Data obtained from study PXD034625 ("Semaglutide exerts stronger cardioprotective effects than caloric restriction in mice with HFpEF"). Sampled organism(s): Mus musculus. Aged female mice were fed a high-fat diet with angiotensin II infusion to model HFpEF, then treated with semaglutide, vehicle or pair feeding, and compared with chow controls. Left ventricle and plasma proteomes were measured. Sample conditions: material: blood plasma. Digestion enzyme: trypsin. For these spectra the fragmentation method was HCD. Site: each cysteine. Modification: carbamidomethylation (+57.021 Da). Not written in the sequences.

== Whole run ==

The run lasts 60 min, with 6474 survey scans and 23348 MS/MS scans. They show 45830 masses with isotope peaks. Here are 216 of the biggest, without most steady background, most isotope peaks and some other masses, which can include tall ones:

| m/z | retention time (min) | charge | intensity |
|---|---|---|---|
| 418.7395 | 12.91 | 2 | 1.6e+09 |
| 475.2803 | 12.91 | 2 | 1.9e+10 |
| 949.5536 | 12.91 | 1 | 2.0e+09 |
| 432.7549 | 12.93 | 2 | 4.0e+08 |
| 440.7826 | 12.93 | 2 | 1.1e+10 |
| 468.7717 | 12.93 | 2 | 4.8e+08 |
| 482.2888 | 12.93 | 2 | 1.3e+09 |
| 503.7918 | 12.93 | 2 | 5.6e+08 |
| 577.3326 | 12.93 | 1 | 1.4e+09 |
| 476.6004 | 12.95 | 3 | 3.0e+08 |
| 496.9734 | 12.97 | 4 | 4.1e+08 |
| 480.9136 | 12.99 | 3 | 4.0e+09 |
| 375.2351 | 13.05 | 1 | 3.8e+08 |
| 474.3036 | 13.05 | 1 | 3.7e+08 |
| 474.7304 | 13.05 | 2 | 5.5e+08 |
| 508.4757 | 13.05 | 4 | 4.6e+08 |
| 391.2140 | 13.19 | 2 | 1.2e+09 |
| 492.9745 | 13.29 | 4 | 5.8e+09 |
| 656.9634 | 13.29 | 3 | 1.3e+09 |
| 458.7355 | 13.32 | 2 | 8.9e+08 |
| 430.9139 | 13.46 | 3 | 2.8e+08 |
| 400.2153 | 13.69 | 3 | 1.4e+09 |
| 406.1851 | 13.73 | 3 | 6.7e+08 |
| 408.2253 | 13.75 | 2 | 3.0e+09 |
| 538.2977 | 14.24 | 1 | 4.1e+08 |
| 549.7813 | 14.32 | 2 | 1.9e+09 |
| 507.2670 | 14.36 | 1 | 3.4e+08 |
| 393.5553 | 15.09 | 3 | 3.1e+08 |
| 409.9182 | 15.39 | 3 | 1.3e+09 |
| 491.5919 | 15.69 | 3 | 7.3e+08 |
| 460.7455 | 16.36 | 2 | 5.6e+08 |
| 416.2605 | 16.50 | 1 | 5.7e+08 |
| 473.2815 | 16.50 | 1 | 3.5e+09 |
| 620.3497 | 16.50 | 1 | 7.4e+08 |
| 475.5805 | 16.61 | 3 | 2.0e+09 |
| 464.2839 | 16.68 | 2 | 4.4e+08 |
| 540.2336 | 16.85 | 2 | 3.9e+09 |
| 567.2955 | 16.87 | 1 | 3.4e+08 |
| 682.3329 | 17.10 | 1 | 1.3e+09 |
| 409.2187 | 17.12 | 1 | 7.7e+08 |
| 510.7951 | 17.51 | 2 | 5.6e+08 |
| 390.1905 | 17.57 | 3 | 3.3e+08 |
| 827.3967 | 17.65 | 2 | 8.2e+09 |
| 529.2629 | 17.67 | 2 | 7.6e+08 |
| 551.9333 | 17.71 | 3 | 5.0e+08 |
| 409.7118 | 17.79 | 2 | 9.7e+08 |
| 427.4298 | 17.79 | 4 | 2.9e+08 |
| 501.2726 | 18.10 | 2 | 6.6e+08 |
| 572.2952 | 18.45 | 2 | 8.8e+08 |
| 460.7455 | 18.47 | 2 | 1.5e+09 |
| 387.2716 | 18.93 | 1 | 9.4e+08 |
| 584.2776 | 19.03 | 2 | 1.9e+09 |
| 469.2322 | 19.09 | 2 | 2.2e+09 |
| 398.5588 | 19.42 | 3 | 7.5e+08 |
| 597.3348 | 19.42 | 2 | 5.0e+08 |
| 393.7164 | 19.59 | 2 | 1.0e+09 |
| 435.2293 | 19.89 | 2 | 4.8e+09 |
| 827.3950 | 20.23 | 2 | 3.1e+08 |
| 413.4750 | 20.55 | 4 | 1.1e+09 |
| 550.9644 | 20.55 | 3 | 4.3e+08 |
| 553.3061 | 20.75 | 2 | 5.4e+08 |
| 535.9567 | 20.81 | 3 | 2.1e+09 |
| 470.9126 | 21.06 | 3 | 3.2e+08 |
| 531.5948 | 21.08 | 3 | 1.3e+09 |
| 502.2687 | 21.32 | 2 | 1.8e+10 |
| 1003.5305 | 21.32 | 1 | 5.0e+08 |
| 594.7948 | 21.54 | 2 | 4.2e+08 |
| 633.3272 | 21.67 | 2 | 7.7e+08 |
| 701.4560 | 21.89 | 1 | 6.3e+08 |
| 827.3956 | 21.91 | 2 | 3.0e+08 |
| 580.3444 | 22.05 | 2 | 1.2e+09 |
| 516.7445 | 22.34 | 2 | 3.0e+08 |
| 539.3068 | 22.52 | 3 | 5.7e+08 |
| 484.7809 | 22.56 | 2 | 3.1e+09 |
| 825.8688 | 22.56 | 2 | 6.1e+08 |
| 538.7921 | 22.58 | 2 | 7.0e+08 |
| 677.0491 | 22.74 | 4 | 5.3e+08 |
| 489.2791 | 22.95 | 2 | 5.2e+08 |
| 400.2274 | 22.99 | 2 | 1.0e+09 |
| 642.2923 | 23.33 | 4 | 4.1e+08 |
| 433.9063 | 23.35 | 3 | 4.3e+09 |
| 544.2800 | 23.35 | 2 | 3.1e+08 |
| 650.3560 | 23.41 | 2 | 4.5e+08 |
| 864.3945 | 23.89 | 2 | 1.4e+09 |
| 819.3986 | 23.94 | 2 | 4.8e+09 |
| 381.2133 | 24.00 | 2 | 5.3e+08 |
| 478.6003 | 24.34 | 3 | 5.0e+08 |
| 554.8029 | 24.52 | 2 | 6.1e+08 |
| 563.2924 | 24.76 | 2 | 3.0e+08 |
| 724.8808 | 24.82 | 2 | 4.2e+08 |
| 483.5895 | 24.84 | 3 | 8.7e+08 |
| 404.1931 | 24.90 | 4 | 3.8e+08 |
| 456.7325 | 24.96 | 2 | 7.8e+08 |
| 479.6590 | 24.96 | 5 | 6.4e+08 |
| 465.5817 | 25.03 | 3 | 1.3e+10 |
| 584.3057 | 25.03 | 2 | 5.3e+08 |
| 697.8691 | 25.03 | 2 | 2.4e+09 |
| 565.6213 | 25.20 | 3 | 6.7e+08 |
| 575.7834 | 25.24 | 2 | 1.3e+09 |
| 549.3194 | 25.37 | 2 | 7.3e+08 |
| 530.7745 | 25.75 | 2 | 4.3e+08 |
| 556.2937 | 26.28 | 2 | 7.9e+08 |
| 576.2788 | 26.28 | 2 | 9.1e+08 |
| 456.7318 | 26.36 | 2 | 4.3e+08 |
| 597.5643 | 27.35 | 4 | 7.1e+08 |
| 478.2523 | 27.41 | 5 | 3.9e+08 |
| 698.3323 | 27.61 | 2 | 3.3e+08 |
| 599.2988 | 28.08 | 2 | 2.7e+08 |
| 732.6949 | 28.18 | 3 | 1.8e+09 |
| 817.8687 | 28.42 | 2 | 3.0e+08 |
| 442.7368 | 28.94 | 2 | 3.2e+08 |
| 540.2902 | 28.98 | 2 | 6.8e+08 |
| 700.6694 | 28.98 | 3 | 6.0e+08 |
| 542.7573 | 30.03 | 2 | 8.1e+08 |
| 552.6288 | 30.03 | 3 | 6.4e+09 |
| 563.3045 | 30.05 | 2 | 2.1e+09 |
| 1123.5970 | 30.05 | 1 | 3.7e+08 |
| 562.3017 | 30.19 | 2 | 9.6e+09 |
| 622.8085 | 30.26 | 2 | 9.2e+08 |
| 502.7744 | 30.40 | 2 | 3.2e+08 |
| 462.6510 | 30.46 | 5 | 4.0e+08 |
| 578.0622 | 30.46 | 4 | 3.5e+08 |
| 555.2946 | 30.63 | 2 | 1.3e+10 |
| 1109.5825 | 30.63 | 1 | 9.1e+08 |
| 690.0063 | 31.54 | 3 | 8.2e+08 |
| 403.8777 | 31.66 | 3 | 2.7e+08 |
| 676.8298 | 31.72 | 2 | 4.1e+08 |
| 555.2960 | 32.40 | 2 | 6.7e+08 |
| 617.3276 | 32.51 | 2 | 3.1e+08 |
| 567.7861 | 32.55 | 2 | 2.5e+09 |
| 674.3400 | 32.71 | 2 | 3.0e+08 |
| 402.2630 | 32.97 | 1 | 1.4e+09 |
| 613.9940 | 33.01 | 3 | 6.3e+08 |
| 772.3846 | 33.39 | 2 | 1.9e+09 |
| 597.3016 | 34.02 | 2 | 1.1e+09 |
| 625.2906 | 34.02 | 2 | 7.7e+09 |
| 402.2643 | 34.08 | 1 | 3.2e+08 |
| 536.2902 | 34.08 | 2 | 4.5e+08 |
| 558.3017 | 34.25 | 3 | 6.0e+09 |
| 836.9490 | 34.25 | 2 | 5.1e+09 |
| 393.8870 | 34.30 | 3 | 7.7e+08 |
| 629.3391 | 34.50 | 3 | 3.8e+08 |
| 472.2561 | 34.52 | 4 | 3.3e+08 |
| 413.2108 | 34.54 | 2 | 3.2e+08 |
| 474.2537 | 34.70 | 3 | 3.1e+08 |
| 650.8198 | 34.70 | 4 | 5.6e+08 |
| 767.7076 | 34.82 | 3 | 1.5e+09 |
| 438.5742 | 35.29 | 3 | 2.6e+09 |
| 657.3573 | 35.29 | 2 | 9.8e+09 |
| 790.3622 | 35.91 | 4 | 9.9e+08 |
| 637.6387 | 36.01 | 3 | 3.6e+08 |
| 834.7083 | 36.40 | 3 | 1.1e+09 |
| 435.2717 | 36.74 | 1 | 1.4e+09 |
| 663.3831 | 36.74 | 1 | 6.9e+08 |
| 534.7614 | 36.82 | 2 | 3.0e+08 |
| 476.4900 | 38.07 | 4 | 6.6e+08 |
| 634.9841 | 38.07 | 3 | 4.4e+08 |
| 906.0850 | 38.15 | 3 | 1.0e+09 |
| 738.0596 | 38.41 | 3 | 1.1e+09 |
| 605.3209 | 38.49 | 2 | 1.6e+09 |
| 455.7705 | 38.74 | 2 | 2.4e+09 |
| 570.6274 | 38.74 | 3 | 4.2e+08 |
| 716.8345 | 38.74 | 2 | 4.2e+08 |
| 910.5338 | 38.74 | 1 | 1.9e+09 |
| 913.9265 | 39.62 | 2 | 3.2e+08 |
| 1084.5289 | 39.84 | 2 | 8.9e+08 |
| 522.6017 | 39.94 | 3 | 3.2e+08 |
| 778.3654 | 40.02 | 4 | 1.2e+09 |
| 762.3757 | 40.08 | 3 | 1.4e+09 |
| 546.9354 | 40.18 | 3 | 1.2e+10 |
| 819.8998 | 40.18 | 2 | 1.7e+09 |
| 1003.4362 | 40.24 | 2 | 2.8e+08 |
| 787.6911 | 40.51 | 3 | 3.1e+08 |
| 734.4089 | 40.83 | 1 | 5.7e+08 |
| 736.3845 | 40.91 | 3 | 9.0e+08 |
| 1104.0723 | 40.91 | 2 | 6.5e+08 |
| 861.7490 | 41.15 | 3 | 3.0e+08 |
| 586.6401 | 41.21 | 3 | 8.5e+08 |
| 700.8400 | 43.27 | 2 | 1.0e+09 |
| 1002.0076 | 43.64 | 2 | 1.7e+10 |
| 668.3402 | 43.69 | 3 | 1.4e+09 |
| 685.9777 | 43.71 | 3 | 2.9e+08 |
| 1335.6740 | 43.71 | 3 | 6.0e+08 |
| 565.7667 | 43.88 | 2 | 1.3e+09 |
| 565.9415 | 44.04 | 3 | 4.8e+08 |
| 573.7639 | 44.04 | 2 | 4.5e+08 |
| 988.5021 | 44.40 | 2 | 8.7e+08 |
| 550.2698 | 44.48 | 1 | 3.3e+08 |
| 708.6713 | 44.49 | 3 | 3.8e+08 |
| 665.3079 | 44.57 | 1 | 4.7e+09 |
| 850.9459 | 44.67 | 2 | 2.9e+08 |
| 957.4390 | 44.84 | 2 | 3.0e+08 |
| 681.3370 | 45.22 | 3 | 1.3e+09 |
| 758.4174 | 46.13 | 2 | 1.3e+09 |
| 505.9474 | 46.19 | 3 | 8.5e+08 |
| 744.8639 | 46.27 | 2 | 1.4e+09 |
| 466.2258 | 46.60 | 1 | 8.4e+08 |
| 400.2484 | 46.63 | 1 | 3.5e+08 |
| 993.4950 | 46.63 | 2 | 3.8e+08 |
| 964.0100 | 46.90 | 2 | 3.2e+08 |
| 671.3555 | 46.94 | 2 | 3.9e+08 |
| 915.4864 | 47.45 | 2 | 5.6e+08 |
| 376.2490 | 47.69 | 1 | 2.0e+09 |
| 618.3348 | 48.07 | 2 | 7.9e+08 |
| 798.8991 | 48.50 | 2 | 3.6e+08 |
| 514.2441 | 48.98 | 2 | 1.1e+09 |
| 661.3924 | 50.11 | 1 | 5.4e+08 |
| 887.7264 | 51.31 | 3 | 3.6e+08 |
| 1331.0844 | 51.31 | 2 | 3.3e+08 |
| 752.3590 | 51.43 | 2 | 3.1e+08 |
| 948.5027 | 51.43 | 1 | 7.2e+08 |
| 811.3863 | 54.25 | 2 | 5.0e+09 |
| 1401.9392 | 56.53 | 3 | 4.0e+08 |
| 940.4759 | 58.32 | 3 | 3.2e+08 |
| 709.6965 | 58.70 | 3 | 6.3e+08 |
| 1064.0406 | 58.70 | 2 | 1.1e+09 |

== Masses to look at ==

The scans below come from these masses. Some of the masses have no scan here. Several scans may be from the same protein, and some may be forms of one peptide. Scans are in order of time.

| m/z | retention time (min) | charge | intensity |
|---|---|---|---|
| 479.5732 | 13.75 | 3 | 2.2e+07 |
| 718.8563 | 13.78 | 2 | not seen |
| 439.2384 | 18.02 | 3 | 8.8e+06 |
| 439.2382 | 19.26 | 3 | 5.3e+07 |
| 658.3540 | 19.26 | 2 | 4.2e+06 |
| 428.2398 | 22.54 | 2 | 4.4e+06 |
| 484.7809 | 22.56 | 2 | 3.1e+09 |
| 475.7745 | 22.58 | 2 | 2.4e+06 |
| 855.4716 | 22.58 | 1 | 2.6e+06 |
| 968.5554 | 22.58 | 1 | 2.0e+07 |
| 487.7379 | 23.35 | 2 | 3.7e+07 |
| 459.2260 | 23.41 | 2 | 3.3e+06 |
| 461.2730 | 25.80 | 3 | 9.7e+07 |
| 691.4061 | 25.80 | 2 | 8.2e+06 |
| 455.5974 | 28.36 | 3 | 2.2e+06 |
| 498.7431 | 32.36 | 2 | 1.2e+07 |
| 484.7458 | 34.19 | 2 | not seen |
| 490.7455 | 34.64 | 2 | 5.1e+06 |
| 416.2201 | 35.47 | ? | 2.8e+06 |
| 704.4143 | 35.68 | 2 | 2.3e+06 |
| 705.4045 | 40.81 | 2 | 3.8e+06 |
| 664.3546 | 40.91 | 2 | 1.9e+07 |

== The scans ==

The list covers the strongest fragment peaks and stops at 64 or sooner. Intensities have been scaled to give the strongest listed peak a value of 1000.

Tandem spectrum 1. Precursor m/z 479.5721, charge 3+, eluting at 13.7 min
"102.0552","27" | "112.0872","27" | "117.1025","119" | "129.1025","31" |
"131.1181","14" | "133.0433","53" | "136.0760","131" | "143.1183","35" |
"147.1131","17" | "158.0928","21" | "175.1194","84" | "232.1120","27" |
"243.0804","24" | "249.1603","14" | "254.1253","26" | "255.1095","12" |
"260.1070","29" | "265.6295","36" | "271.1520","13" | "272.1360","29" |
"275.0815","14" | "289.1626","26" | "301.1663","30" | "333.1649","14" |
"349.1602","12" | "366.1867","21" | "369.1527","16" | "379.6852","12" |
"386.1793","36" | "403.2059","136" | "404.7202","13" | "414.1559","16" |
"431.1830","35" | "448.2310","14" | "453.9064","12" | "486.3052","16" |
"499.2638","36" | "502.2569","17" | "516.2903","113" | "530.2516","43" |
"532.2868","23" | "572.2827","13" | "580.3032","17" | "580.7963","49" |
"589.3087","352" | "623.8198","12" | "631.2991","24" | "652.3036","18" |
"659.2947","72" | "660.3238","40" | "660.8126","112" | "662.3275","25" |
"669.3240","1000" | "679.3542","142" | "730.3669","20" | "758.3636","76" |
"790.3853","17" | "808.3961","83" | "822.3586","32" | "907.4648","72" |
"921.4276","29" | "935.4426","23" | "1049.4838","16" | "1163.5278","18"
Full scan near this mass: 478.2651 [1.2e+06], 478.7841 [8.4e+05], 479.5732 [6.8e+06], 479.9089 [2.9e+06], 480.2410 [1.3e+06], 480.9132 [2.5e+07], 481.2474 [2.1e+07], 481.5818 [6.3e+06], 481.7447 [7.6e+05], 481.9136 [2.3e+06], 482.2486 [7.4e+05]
ID: VCNRVEYLNNR
Conf.: 99%
Protein: Plasminogen (Plg, P20918)
Labelled peaks: y10^2 669.3240, y9^2 589.3087, y5 679.3542, y3 403.2059, immonium Y 136.0760, y4 516.2903, y10-17^2 660.8126, y1 175.1194, y6 808.3961, b6 758.3636, y7 907.4648, immonium C(cam) 133.0433, y9-17^2 580.7963, b4 530.2516, y10-18^2 660.3238, b4^2 265.6295, y4-17 499.2638, y3-17 386.1793, int(CNR) 431.1830, y2-17 272.1360, b2 260.1070, b7 921.4276, immonium R-17 112.0872, a2 232.1120, immonium E 102.0552, y2 289.1626, y5-17 662.3275, y8^2 532.2868, y1-17 158.0928, a6 730.3669, a4 502.2569, y6-18 790.3853, y9-18^2 580.3032, int(CN) 275.0815, y2-18 271.1520, b6^2 379.6852

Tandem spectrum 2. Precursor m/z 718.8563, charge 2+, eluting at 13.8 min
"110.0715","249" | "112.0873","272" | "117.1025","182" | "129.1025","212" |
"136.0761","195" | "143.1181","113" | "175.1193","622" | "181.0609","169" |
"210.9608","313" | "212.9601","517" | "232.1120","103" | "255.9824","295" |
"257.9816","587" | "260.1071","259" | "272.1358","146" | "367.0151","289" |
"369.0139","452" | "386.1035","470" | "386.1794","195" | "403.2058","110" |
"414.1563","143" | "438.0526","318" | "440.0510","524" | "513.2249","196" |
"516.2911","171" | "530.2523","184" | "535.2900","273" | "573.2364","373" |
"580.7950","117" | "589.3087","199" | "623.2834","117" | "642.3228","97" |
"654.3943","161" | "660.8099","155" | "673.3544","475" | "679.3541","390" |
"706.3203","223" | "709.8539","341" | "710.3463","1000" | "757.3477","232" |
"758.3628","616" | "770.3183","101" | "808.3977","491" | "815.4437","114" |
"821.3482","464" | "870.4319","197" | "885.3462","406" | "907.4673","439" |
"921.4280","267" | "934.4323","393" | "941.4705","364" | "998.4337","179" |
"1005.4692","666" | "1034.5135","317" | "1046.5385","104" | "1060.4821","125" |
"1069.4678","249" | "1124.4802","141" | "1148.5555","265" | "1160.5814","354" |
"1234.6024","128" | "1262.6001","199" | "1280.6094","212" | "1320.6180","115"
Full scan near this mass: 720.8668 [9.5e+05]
The same neutral mass as scan 1, at another charge and at about the same time. Shared peaks include scan 1's b7, y1, y3, y4, y5, y6, y7 and y9^2.
ID: VCNRVEYLNNR
Conf.: 99%
Protein: Plasminogen (Plg, P20918)
Labelled peaks: precursor-17^2 710.3463, y1 175.1193, b6 758.3628, y6 808.3977, y7 907.4673, y5 679.3541, y9-17 1160.5814, precursor-18^2 709.8539, b8 1034.5135, immonium R-17 112.0873, b7 921.4280, b9 1148.5555, b2 260.1071, b10 1262.6001, y9^2 589.3087, b4-17 513.2249, y3-17 386.1794, immonium Y 136.0761, b4 530.2523, y4 516.2911, y10-17^2 660.8099, y2-17 272.1358, a10 1234.6024, y9-17^2 580.7950, b10-17^2 623.2834, y10-17 1320.6180, y3 403.2058, y8-17 1046.5385, a2 232.1120

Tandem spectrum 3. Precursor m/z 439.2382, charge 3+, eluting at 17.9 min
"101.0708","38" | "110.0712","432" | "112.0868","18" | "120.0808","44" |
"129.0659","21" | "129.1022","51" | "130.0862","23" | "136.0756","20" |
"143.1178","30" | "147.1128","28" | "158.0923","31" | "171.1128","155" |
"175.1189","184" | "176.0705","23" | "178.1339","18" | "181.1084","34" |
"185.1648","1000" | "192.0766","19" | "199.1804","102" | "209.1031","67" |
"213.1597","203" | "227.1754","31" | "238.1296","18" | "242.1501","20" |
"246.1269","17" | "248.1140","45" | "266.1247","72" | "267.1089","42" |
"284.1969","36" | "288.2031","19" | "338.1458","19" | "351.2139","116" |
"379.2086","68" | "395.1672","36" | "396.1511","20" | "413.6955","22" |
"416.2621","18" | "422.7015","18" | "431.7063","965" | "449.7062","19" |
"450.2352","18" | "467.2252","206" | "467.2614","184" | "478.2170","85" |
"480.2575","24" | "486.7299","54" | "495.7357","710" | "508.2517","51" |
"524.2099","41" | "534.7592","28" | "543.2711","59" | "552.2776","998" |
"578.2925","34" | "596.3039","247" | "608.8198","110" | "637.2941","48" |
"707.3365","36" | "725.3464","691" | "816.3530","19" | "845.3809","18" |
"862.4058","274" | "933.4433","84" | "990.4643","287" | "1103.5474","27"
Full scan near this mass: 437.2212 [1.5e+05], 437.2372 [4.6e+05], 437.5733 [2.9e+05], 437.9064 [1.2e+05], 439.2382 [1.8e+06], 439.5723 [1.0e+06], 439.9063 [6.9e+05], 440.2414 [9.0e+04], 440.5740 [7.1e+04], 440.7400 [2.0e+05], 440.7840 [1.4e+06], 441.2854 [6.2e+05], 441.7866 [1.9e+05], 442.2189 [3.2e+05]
ID: no peptide assigned

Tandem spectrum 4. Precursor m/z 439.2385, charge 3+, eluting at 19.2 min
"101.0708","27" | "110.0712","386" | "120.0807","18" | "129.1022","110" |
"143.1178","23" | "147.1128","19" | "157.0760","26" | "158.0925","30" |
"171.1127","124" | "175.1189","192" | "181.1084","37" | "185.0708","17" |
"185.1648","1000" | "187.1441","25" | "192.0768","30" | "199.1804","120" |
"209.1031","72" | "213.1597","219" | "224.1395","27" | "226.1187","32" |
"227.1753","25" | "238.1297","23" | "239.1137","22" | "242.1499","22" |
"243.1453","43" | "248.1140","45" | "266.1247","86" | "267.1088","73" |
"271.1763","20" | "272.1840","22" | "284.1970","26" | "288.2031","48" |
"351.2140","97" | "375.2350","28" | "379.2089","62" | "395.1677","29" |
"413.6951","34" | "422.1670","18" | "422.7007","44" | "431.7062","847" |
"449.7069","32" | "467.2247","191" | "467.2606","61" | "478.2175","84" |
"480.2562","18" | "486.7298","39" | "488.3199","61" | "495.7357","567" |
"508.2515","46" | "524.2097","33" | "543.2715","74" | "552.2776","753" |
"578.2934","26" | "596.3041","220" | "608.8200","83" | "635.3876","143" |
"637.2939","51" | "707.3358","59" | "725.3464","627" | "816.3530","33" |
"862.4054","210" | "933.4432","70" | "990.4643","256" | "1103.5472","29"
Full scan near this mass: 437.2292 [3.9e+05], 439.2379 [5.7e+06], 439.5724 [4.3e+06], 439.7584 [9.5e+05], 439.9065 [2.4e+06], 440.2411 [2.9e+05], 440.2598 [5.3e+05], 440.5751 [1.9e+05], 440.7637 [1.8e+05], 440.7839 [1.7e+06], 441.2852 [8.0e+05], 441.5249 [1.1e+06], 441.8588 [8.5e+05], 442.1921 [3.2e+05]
ID: no confident match

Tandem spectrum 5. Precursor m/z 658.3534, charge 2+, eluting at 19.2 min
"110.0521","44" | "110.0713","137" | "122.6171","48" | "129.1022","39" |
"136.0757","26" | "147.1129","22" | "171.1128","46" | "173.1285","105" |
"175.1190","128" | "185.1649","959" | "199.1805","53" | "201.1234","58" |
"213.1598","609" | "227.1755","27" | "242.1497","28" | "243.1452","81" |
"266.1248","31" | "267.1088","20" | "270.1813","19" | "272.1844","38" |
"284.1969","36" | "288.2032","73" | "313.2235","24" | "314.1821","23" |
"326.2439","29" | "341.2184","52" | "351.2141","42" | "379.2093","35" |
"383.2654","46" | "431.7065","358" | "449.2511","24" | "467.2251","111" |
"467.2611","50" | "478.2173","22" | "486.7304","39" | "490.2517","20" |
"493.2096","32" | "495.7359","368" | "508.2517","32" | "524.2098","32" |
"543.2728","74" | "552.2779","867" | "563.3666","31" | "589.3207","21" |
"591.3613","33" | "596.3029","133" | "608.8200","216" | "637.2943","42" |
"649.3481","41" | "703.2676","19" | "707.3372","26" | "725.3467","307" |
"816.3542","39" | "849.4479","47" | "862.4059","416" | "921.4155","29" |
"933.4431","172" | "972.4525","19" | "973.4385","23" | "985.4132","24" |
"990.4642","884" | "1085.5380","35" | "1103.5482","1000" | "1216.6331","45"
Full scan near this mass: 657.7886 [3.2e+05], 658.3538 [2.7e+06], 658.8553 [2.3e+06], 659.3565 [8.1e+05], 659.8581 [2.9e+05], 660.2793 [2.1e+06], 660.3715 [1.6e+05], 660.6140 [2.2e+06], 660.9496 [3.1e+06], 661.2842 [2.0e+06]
ID: no peptide assigned

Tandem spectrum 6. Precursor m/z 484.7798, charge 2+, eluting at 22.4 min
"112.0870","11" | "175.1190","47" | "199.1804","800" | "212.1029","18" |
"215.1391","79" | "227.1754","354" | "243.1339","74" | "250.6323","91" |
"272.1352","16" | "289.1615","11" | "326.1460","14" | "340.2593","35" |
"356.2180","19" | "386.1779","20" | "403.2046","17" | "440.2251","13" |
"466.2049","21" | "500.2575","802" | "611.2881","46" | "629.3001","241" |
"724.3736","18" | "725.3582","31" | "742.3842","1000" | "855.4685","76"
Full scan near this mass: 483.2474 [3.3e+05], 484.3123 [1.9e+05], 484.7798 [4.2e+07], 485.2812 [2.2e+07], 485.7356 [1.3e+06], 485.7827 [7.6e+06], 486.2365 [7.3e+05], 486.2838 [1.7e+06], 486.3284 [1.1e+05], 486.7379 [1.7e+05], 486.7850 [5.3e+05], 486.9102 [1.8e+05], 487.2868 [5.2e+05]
ID: LILEPNNR
Conf.: 99%
Protein: Plasminogen (Plg, P20918)
Labelled peaks: y6 742.3842, y4 500.2575, a2 199.1804, b2 227.1754, y5 629.3001, y4^2 250.6323, int(LE-28) 215.1391, y7 855.4685, int(LE) 243.1339, y1 175.1190, y5-18 611.2881, b3 340.2593, y6-17 725.3582, y3-17 386.1779, int(ILE) 356.2180, int(PN) 212.1029, y6-18 724.3736, y3 403.2046, y2-17 272.1352, int(PNN) 326.1460, y2 289.1615, immonium R-17 112.0870

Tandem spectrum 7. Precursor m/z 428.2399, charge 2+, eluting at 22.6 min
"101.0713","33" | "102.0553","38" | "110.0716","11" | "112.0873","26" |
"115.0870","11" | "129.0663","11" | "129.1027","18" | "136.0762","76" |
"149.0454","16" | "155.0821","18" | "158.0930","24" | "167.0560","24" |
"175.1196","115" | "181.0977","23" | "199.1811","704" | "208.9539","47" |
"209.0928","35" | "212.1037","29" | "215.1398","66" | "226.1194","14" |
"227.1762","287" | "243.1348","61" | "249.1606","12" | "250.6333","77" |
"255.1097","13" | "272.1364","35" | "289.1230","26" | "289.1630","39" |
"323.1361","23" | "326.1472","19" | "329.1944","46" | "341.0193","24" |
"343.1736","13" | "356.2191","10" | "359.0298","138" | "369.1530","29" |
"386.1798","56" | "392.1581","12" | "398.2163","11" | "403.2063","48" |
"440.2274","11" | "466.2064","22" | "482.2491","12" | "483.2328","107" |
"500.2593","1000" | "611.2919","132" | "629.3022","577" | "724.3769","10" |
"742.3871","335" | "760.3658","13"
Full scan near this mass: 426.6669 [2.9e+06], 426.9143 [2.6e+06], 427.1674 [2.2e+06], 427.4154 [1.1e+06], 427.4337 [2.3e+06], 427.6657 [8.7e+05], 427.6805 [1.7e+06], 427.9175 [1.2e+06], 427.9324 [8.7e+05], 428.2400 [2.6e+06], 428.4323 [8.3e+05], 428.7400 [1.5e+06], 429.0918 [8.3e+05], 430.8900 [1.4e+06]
Against scan 6, the neutral mass is about 113.08 Da lighter. The two peak together, so the shorter may have broken off the longer in the ion source. Shared peaks include that scan's b2, y1, y2, y3, y4, y4^2, y5 and y6.
ID: ILEPNNR
Conf.: 99%
Protein: Plasminogen (Plg, P20918)
Labelled peaks: y4 500.2593, a2 199.1811, y5 629.3022, y6 742.3871, b2 227.1762, y5-18 611.2919, y1 175.1196, y4-17 483.2328, y4^2 250.6333, int(LE-28) 215.1398, int(LE) 243.1348, y3-17 386.1798, y3 403.2063, y2 289.1630, immonium E 102.0553, y2-17 272.1364, int(PN) 212.1037, immonium R-17 112.0873, y1-17 158.0930, int(PNN) 326.1472, y4-18 482.2491, b3 356.2191, y6-18 724.3769

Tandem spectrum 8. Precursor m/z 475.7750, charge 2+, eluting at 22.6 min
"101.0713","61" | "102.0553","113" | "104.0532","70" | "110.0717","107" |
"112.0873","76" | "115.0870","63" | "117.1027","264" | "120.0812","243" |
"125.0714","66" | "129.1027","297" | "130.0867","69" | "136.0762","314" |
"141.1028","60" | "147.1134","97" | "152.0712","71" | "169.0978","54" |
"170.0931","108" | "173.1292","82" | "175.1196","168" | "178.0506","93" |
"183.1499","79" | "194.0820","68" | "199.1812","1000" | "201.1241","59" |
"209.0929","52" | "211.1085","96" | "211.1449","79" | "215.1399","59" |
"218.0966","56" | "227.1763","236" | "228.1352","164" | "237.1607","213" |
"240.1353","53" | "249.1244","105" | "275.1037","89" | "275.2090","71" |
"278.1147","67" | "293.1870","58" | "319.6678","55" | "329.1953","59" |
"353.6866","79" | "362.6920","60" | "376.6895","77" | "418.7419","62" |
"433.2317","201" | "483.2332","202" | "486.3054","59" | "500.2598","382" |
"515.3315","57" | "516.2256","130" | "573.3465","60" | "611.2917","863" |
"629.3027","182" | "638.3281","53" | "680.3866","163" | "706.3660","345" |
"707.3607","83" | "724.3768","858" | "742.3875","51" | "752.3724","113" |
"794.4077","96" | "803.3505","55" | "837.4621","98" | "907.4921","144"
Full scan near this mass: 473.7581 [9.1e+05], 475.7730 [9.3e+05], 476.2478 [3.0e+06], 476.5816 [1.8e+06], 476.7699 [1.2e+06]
Compared with scan 6, this peptide measures about 18.01 Da lighter. The peaks in common include that scan's b2, y1 and y4. Shifted by that mass: that scan's y5 to 611.2917, y6 to 724.3768, y7 to 837.4621.
ID: LILE(-h2o)PNNR
Conf.: 80%
Protein: Plasminogen (Plg, P20918), if the peptide is right
Labelled peaks: a2 199.1812, y5 611.2917, y6 724.3768, y4 500.2598, y6-18 706.3660, b2 227.1763, y4-17 483.2332, y1 175.1196, y7 837.4621, y6-18^2 353.6866, immonium R-17 112.0873, y6^2 362.6920, int(E(-h2o)P) 209.0929

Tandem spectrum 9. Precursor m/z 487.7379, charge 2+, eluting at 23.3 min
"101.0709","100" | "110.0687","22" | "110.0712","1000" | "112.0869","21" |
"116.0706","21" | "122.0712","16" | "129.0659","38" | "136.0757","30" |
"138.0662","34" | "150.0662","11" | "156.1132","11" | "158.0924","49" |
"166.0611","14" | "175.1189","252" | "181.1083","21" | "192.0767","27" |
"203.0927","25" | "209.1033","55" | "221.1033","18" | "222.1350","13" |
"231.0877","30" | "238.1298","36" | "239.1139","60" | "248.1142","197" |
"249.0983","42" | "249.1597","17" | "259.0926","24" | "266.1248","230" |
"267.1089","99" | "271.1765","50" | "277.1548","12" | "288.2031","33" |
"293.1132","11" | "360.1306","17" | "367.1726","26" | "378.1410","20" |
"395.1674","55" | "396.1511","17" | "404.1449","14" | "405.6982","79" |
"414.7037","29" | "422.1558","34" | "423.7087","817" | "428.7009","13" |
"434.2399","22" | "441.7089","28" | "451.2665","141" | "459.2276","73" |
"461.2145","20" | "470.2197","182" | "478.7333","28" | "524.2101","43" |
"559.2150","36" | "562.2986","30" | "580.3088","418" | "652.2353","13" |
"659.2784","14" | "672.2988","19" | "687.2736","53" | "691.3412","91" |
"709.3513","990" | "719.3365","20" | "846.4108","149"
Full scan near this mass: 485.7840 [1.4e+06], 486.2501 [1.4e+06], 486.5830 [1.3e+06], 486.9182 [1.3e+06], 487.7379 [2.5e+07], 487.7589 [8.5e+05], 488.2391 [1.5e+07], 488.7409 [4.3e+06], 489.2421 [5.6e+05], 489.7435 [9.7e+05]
ID: GAHEEYIR
Conf.: 99%
Protein: Plasminogen (Plg, P20918)
Labelled peaks: immonium H 110.0712, y5 709.3513, y6^2 423.7087, y4 580.3088, y1 175.1189, b3 266.1248, b3-18 248.1142, y6 846.4108, y3 451.2665, a2 101.0709, int(HE) 267.1089, y5-18 691.3412, y7^2 459.2276, int(HE-28) 239.1139, int(AH) 209.1033, b4 395.1674, b6 687.2736, y2-17 271.1765, y1-17 158.0924, b5 524.2101, int(HE-18) 249.0983, b2 129.0659, int(HEEY) 559.2150, a3 238.1298, int(EEY) 422.1558, y2 288.2031, y4-18 562.2986, immonium Y 136.0757, y6-18^2 414.7037, precursor-18^2 478.7333, a4 367.1726, int(EE) 259.0926, y3-17 434.2399, immonium R-17 112.0869, int(AH-28) 181.1083, int(HEE-18) 378.1410, int(HEE) 396.1511, int(YI-28) 249.1597, a6 659.2784, int(EEY-18) 404.1449, int(YI) 277.1548, int(EY) 293.1132

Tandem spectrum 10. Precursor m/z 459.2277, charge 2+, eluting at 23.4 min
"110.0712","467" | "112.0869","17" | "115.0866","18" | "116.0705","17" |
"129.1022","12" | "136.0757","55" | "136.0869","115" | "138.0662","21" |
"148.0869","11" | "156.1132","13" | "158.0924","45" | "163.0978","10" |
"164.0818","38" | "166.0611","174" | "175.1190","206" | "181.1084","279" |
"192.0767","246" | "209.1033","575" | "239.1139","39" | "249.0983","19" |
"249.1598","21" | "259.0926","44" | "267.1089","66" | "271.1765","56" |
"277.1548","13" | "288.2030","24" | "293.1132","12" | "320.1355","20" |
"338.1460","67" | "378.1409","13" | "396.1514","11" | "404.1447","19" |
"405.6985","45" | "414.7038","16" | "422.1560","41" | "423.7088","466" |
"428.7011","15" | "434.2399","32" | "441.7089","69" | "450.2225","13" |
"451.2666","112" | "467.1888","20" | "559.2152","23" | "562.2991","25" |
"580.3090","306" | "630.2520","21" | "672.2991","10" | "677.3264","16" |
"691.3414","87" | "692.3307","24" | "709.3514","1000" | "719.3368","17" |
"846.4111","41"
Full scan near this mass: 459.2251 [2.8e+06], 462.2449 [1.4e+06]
Against scan 9, the neutral mass is about 57.02 Da lighter. Recurring here: that scan's y1, y2, y3, y4, y5, y6 and y6^2. Moved by the same mass: scan 9's b3 to 209.1033 (b2 here), b4 to 338.1460 (b3 here), b5 to 467.1888 (b4 here), b6 to 630.2520 (b5 here).
ID: AHEEYIR
Conf.: 99%
Protein: Plasminogen (Plg, P20918)
Labelled peaks: y5 709.3514, b2 209.1033, immonium H 110.0712, y6^2 423.7088, y4 580.3090, a2 181.1084, y1 175.1190, y3 451.2666, y5-18 691.3414, b3 338.1460, int(HE) 267.1089, y2-17 271.1765, immonium Y 136.0757, y1-17 158.0924, int(EE) 259.0926, y6 846.4111, int(EEY) 422.1560, int(HE-28) 239.1139, y3-17 434.2399, y4-18 562.2991, y2 288.2030, y5-17 692.3307, int(HEEY) 559.2152, int(YI-28) 249.1598, b5 630.2520, b3-18 320.1355, b4 467.1888, int(EEY-18) 404.1447, int(HE-18) 249.0983, immonium R-17 112.0869, y6-18^2 414.7038, int(YI) 277.1548, precursor-18^2 450.2225, int(HEE-18) 378.1409, int(EY) 293.1132, int(HEE) 396.1514

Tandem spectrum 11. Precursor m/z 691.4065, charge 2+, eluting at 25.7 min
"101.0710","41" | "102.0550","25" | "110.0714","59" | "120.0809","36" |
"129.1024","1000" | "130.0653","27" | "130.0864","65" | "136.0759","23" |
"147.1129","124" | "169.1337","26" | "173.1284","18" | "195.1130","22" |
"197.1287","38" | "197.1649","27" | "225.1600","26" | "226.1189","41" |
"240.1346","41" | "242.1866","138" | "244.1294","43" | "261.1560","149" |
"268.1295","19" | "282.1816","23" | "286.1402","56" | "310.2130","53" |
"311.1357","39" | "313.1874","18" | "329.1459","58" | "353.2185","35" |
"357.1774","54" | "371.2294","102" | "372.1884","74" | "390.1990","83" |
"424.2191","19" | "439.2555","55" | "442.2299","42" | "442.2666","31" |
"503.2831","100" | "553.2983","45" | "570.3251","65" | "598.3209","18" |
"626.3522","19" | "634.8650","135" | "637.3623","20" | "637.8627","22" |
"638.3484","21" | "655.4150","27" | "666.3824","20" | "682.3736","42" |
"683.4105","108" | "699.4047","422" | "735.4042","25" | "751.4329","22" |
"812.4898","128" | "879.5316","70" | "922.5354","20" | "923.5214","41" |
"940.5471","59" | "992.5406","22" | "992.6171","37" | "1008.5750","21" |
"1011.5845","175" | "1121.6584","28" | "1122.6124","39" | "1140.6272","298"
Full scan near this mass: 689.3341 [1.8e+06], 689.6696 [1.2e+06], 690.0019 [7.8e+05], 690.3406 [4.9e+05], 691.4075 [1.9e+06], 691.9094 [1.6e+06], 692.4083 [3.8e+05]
ID: LKEAQLPVIENK
Conf.: 99%
Protein: Plasminogen (Plg, P20918)
Labelled peaks: y1-18 129.1024, y6 699.4047, y10 1140.6272, y9 1011.5845, y2 261.1560, b2 242.1866, y11^2 634.8650, y7 812.4898, y1 147.1129, b6 683.4105, b3 371.2294, y4 503.2831, y3 390.1990, y3-18 372.1884, b8 879.5316, y1-17 130.0864, b5 570.3251, y8 940.5471, int(EAQ) 329.1459, int(PVIE) 439.2555, int(IEN) 357.1774, int(LPV) 310.2130, b5-17 553.2983, y2-17 244.1294, y6-17 682.3736, int(EAQL) 442.2299, y8-17 923.5214, immonium Q 101.0710, y10-18 1122.6124, int(EAQ-18) 311.1357, int(PV) 197.1287, b9 992.6171, b3-18 353.2185, b4 442.2666, b10 1121.6584, a6 655.4150, int(PV-28) 169.1337, b2-17 225.1600, immonium E 102.0550, y8-18 922.5354, b6-17 666.3824, y11-17^2 626.3522, int(AQL) 313.1874

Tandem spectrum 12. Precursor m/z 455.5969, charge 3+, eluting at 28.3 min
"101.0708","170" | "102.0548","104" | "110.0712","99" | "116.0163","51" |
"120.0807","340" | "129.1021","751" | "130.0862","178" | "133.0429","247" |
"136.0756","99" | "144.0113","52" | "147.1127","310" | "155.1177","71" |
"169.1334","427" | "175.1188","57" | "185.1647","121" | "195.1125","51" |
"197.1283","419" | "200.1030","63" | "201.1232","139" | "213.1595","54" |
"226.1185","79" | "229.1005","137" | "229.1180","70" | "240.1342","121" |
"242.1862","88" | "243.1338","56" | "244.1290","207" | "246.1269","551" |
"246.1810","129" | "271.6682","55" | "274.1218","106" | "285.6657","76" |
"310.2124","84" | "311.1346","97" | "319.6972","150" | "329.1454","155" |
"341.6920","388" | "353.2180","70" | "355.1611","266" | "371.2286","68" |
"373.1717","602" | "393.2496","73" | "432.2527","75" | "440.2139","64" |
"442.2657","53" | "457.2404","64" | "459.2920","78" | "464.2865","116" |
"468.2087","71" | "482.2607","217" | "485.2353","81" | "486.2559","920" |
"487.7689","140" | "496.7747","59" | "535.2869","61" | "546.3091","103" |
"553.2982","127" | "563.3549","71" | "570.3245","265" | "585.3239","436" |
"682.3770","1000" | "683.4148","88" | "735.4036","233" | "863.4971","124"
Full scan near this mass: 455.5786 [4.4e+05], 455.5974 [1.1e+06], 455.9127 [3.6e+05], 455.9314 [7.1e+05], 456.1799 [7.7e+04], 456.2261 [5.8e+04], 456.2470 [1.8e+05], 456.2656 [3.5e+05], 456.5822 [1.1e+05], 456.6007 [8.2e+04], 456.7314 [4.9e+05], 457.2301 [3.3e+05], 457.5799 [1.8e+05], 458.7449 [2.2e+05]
Against scan 11, the neutral mass is about 17.03 Da lighter. The peaks in common include that scan's b2, b3, b4, b5, b6 and y1. Shifted by that mass: scan 11's y2 to 244.1290, y3 to 373.1717, y4 to 486.2559, y6 to 682.3770.
ID: LKEAQLPVIEN(-nh3)K
Conf.: 75%
Protein: Plasminogen (Plg, P20918), if the peptide is right
Labelled peaks: y6 682.3770, y4 486.2559, y1-18 129.1021, y3 373.1717, y5 585.3239, int(PV-28) 169.1334, int(PV) 197.1283, y6^2 341.6920, y1 147.1127, y3-18 355.1611, b5 570.3245, y2 244.1290, y1-17 130.0862, immonium Q 101.0708, int(EAQ) 329.1454, b5-17 553.2982, int(VI-28) 185.1647, immonium E 102.0548, int(EAQ-18) 311.1346, b2 242.1862, b6 683.4148, int(LPV) 310.2124, y2-18 226.1185, b5^2 285.6657, b3-18 353.2180, b3 371.2286, int(KEAQ) 457.2404, int(AQ) 200.1030, int(IE) 243.1338, int(VI) 213.1595, b4 442.2657

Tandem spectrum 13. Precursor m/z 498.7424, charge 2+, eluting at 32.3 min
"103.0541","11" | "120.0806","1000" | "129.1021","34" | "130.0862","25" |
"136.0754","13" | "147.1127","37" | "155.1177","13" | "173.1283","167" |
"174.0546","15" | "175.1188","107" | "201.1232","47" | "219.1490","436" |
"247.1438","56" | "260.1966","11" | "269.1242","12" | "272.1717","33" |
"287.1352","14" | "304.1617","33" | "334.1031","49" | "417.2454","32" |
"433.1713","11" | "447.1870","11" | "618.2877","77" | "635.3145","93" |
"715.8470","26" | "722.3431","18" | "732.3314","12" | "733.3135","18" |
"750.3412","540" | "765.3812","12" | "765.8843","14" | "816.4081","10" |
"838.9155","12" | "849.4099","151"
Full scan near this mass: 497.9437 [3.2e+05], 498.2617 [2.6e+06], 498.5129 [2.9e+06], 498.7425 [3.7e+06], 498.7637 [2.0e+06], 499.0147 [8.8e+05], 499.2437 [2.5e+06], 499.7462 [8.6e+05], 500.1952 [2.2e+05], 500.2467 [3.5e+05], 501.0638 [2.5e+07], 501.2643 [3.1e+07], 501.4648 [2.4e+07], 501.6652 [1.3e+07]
ID: FVDW(diox)IER
Conf.: 90%
Protein: Plasminogen (Plg, P20918)
Labelled peaks: immonium F 120.0806, y5 750.3412, a2 219.1490, y6 849.4099, y1 175.1188, y4 635.3145, y4-17 618.2877, b2 247.1438, int(DW(diox)) 334.1031, y2 304.1617, y3 417.2454, y5-17 733.3135, y2-17 287.1352, y5-18 732.3314, int(VDW(diox)) 433.1713, int(DW(diox)I) 447.1870

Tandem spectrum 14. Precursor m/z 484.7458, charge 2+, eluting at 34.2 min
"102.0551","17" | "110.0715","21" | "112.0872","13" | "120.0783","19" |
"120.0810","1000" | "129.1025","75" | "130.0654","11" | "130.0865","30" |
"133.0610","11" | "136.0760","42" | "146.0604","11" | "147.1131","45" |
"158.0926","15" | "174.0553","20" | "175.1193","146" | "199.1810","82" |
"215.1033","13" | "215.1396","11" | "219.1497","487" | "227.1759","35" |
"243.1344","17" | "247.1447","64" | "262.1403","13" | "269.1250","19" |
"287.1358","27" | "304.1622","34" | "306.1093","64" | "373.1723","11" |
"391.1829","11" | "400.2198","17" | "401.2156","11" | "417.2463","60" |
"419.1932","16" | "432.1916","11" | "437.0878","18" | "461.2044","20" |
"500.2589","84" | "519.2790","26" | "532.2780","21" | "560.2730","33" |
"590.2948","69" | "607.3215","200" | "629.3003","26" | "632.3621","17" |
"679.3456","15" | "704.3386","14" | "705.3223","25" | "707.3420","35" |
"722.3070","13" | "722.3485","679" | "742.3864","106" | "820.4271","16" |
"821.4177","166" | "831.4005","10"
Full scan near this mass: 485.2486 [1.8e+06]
Relative to scan 13, this peptide measures about 27.99 Da lighter. Recurring here: that scan's b2, y1, y2 and y3. Shifted by that mass: that scan's y4 to 607.3215, y5 to 722.3485, y6 to 821.4177.
ID: FVDW(kyn)IER
Conf.: 90%
Protein: Plasminogen (Plg, P20918)
Labelled peaks: immonium F 120.0810, y5 722.3485, a2 219.1497, y4 607.3215, y6 821.4177, y1 175.1193, y4-17 590.2948, int(DW(kyn)) 306.1093, b2 247.1447, y3 417.2463, y2 304.1622, y2-17 287.1358, y5-17 705.3223, immonium E 102.0551, int(IE) 243.1344, y3-17 400.2198, int(DW(kyn)I) 419.1932, y1-17 158.0926, y5-18 704.3386, immonium R-17 112.0872, int(VD) 215.1033, int(IE-28) 215.1396

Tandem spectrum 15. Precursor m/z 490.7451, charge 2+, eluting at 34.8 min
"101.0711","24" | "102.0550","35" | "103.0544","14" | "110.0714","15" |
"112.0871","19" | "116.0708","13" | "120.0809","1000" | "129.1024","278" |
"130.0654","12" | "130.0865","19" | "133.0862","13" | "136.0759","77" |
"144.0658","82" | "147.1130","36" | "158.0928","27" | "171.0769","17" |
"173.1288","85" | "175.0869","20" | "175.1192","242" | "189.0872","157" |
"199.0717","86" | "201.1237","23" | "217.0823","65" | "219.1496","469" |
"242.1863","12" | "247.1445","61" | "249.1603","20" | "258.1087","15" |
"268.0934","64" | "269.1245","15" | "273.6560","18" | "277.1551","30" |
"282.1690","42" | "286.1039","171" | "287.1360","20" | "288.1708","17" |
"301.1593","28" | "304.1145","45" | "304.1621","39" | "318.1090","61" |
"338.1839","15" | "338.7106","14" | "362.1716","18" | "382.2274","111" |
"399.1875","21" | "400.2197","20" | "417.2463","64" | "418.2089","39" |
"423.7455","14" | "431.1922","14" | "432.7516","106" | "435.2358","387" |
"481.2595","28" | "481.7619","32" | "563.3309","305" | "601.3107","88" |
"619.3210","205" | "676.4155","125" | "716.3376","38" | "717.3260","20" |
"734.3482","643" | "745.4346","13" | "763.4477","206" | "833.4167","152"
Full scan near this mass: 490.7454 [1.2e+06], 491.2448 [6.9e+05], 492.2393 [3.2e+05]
Against scan 14, the neutral mass is about 12.00 Da heavier. Shared peaks include scan 14's b2, y1, y2 and y3. Moved by the same mass: scan 14's y4 to 619.3210, y5 to 734.3482, y6 to 833.4167.
ID: FVDW(ox)IER
Conf.: 90%
Protein: Plasminogen (Plg, P20918)
Labelled peaks: immonium F 120.0809, y5 734.3482, a2 219.1496, y1 175.1192, y4 619.3210, y6 833.4167, y4-18 601.3107, y3 417.2463, int(DW(ox)) 318.1090, b2 247.1445, y2 304.1621, y5-18 716.3376, immonium E 102.0550, y4-18^2 301.1593, y1-17 158.0928, y5-17 717.3260, y3-17 400.2197, y2-17 287.1360, immonium R-17 112.0871, b3 362.1716, int(DW(ox)I) 431.1922

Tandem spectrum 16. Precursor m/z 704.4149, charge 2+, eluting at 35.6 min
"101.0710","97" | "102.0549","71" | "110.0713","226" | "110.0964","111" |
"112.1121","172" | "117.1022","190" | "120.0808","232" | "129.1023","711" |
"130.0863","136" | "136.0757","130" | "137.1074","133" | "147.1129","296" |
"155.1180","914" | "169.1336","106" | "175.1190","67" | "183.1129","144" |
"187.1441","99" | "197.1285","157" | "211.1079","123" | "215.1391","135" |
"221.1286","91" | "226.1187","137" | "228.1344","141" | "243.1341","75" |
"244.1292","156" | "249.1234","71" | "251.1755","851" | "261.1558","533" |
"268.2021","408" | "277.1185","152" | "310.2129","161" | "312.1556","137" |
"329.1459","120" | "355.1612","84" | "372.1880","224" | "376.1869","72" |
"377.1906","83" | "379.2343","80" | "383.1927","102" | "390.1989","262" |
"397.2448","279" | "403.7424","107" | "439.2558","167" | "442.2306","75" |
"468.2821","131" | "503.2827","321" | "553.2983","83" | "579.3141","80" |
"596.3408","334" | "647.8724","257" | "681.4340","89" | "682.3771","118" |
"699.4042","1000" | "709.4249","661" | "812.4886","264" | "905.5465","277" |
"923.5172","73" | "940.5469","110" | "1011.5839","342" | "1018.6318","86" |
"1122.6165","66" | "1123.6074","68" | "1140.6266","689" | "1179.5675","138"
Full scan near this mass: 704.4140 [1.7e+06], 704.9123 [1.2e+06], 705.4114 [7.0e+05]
Relative to scan 11, this peptide measures about 26.02 Da heavier. The peaks in common include that scan's y2, y3, y4, y6, y7, y8, y9 and y10. Moved by the same mass: that scan's b2 to 268.2021, b3 to 397.2448, b4 to 468.2821, b5 to 596.3408, b6 to 709.4249.
ID: (+26)-LKEAQLPVIENK
Conf.: 85%
Protein: Plasminogen (Plg, P20918)
Labelled peaks: y6 699.4042, b2-17 251.1755, y1-18 129.1023, y10 1140.6266, b6 709.4249, y2 261.1558, b2 268.2021, y9 1011.5839, b5 596.3408, y4 503.2827, y1 147.1129, b3 397.2448, b8 905.5465, y7 812.4886, y3 390.1989, y3-18 372.1880, a1 112.1121, int(PVIE) 439.2558, int(LPV) 310.2129, int(PV) 197.1285, y2-17 244.1292, y1-17 130.0863, int(IE-28) 215.1391, b4 468.2821, int(EAQ) 329.1459, y6-17 682.3771, y8 940.5469, b7^2 403.7424, int(PV-28) 169.1336, immonium Q 101.0710, a6 681.4340, b9 1018.6318, int(PVIEN) 553.2983, b3-18 379.2343, b5-17 579.3141, int(IE) 243.1341, int(EAQL) 442.2306, y8-17 923.5172, immonium E 102.0549, y10-17 1123.6074, y10-18 1122.6165

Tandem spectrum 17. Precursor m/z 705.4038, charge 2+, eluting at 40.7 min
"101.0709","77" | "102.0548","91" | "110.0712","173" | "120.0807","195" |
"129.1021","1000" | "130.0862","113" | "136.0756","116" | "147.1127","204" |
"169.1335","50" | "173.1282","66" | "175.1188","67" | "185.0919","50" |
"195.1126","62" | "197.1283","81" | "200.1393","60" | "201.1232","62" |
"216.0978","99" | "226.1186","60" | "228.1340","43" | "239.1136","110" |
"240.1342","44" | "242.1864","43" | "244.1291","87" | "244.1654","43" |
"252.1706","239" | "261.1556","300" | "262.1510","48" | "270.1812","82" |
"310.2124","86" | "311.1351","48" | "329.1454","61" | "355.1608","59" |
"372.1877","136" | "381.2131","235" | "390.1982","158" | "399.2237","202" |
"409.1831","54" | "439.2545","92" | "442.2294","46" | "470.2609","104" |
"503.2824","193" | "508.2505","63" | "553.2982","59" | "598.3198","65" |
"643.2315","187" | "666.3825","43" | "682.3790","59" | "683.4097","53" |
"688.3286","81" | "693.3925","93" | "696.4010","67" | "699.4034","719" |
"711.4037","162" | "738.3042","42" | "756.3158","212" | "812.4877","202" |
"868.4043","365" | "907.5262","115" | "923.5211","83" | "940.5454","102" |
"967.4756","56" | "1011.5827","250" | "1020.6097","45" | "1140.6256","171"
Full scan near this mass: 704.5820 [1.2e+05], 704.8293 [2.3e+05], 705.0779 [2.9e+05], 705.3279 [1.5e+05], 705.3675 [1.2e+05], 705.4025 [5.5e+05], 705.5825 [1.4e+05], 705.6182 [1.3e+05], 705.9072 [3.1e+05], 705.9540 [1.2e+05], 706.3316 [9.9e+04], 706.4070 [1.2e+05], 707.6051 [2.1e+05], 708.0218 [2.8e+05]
Compared with scan 11, this peptide measures about 27.99 Da heavier. Shared peaks include that scan's y2, y3, y4, y6, y7, y8, y9 and y10. Shifted by that mass: that scan's b2 to 270.1812, b3 to 399.2237, b4 to 470.2609, b5 to 598.3198, b6 to 711.4037.
ID: (fo)-LKEAQLPVIENK
Conf.: 90%
Protein: Plasminogen (Plg, P20918)
Labelled peaks: y1-18 129.1021, y6 699.4034, y2 261.1556, y9 1011.5827, b2-18 252.1706, b3-18 381.2131, y1 147.1127, b3 399.2237, y7 812.4877, y4 503.2824, y10 1140.6256, b6 711.4037, y3 390.1982, y3-18 372.1877, b8 907.5262, y1-17 130.0862, b4 470.2609, y8 940.5454, b6-18 693.3925, int(PVIE) 439.2545, immonium E 102.0548, y2-17 244.1291, int(LPV) 310.2124, y8-17 923.5211, b2 270.1812, int(PV) 197.1283, immonium Q 101.0709, precursor-18^2 696.4010, b5 598.3198, int(EAQ) 329.1454, y6-17 682.3790, int(PVIEN) 553.2982, a6 683.4097, int(PV-28) 169.1335, int(EAQ-18) 311.1351, int(EAQL) 442.2294, b9 1020.6097, a2 242.1864

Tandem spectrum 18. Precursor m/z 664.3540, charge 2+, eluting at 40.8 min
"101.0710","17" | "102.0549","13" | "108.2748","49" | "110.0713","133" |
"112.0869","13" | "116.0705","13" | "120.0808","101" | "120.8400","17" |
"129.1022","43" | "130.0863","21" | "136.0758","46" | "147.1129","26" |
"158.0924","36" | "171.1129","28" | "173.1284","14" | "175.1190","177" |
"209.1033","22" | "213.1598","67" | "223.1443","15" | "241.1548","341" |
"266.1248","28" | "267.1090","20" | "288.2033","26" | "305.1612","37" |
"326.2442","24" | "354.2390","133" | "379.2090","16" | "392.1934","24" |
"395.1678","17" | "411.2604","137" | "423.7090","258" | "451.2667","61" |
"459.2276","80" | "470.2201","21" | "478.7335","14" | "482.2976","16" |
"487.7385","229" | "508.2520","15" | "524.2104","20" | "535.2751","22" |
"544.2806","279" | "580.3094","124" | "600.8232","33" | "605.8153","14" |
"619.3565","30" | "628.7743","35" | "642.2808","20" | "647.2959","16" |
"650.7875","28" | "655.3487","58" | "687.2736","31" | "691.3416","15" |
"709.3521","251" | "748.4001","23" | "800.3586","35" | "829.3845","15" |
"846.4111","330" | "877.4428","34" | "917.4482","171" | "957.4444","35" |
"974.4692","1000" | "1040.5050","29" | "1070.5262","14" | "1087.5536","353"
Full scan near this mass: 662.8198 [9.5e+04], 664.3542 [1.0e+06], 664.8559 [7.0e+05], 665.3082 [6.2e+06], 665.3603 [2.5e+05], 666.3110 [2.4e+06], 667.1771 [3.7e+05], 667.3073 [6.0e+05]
Relative to scan 9, the neutral mass is about 353.23 Da heavier. Recurring here: that scan's y1, y2, y3, y4, y5, y6, y6^2 and y7^2. Shifted by that mass: that scan's b2 to 482.2976 (b5 here), b3 to 619.3565 (b6 here), b4 to 748.4001 (b7 here), b5 to 877.4428 (b8 here), b6 to 1040.5050 (b9 here).
ID: (fo)-VILGAHEEYIR
Conf.: 85%
Protein: Plasminogen (Plg, P20918)
Labelled peaks: y8 974.4692, y9 1087.5536, b2 241.1548, y6 846.4111, y9^2 544.2806, y6^2 423.7090, y5 709.3521, y8^2 487.7385, y1 175.1190, y7 917.4482, b4 411.2604, b3 354.2390, immonium H 110.0713, y4 580.3094, y7^2 459.2276, a2 213.1598, y3 451.2667, precursor-18^2 655.3487, immonium Y 136.0758, y1-17 158.0924, y8-17 957.4444, b8 877.4428, y10^2 600.8232, b6 619.3565, b9 1040.5050, int(LG) 171.1129, int(GAH) 266.1248, y2 288.2033, a3 326.2442, b7 748.4001, int(AH) 209.1033, y9-18^2 535.2751, int(HE) 267.1090, int(GAHE) 395.1678, b5 482.2976, int(LGAH) 379.2090, b2-18 223.1443, y5-18 691.3416, y6-17 829.3845, y9-17 1070.5262, y8-18^2 478.7335, immonium E 102.0549, immonium R-17 112.0869

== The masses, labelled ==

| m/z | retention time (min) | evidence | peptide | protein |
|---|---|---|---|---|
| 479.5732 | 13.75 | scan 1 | VCNRVEYLNNR | Plg |
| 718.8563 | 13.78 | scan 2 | VCNRVEYLNNR | Plg |
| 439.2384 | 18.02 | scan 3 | no label | - |
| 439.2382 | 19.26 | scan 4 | no label | - |
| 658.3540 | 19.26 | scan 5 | no label | - |
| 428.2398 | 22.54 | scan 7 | ILEPNNR | Plg |
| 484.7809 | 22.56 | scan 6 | LILEPNNR | Plg |
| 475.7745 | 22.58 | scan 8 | LILE(-h2o)PNNR (uncertain) | Plg, if the peptide is right |
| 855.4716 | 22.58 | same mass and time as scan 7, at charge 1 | ILEPNNR | Plg |
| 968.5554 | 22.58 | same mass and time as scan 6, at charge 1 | LILEPNNR | Plg |
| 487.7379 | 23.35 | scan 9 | GAHEEYIR | Plg |
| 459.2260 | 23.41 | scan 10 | AHEEYIR | Plg |
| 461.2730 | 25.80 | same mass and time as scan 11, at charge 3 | LKEAQLPVIENK | Plg |
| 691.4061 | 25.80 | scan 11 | LKEAQLPVIENK | Plg |
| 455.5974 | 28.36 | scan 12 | LKEAQLPVIEN(-nh3)K (uncertain) | Plg, if the peptide is right |
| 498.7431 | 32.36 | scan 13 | FVDW(diox)IER | Plg |
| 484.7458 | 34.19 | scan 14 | FVDW(kyn)IER | Plg |
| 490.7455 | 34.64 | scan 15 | FVDW(ox)IER | Plg |
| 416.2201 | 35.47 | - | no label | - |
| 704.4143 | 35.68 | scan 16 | (+26)-LKEAQLPVIENK | Plg |
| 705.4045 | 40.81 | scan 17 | (fo)-LKEAQLPVIENK | Plg |
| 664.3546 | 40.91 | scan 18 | (fo)-VILGAHEEYIR | Plg |

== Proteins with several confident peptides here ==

- Scans 1, 2, 6, 7, 9, 10, 11, 13, 14, 15, 16, 17 and 18: 8 peptides of Plasminogen (Plg, P20918). These scans cover residues 637-647, 659-666, 718-740 and 801-807 of its 812 residues. Scans 8 and 12 may belong here too.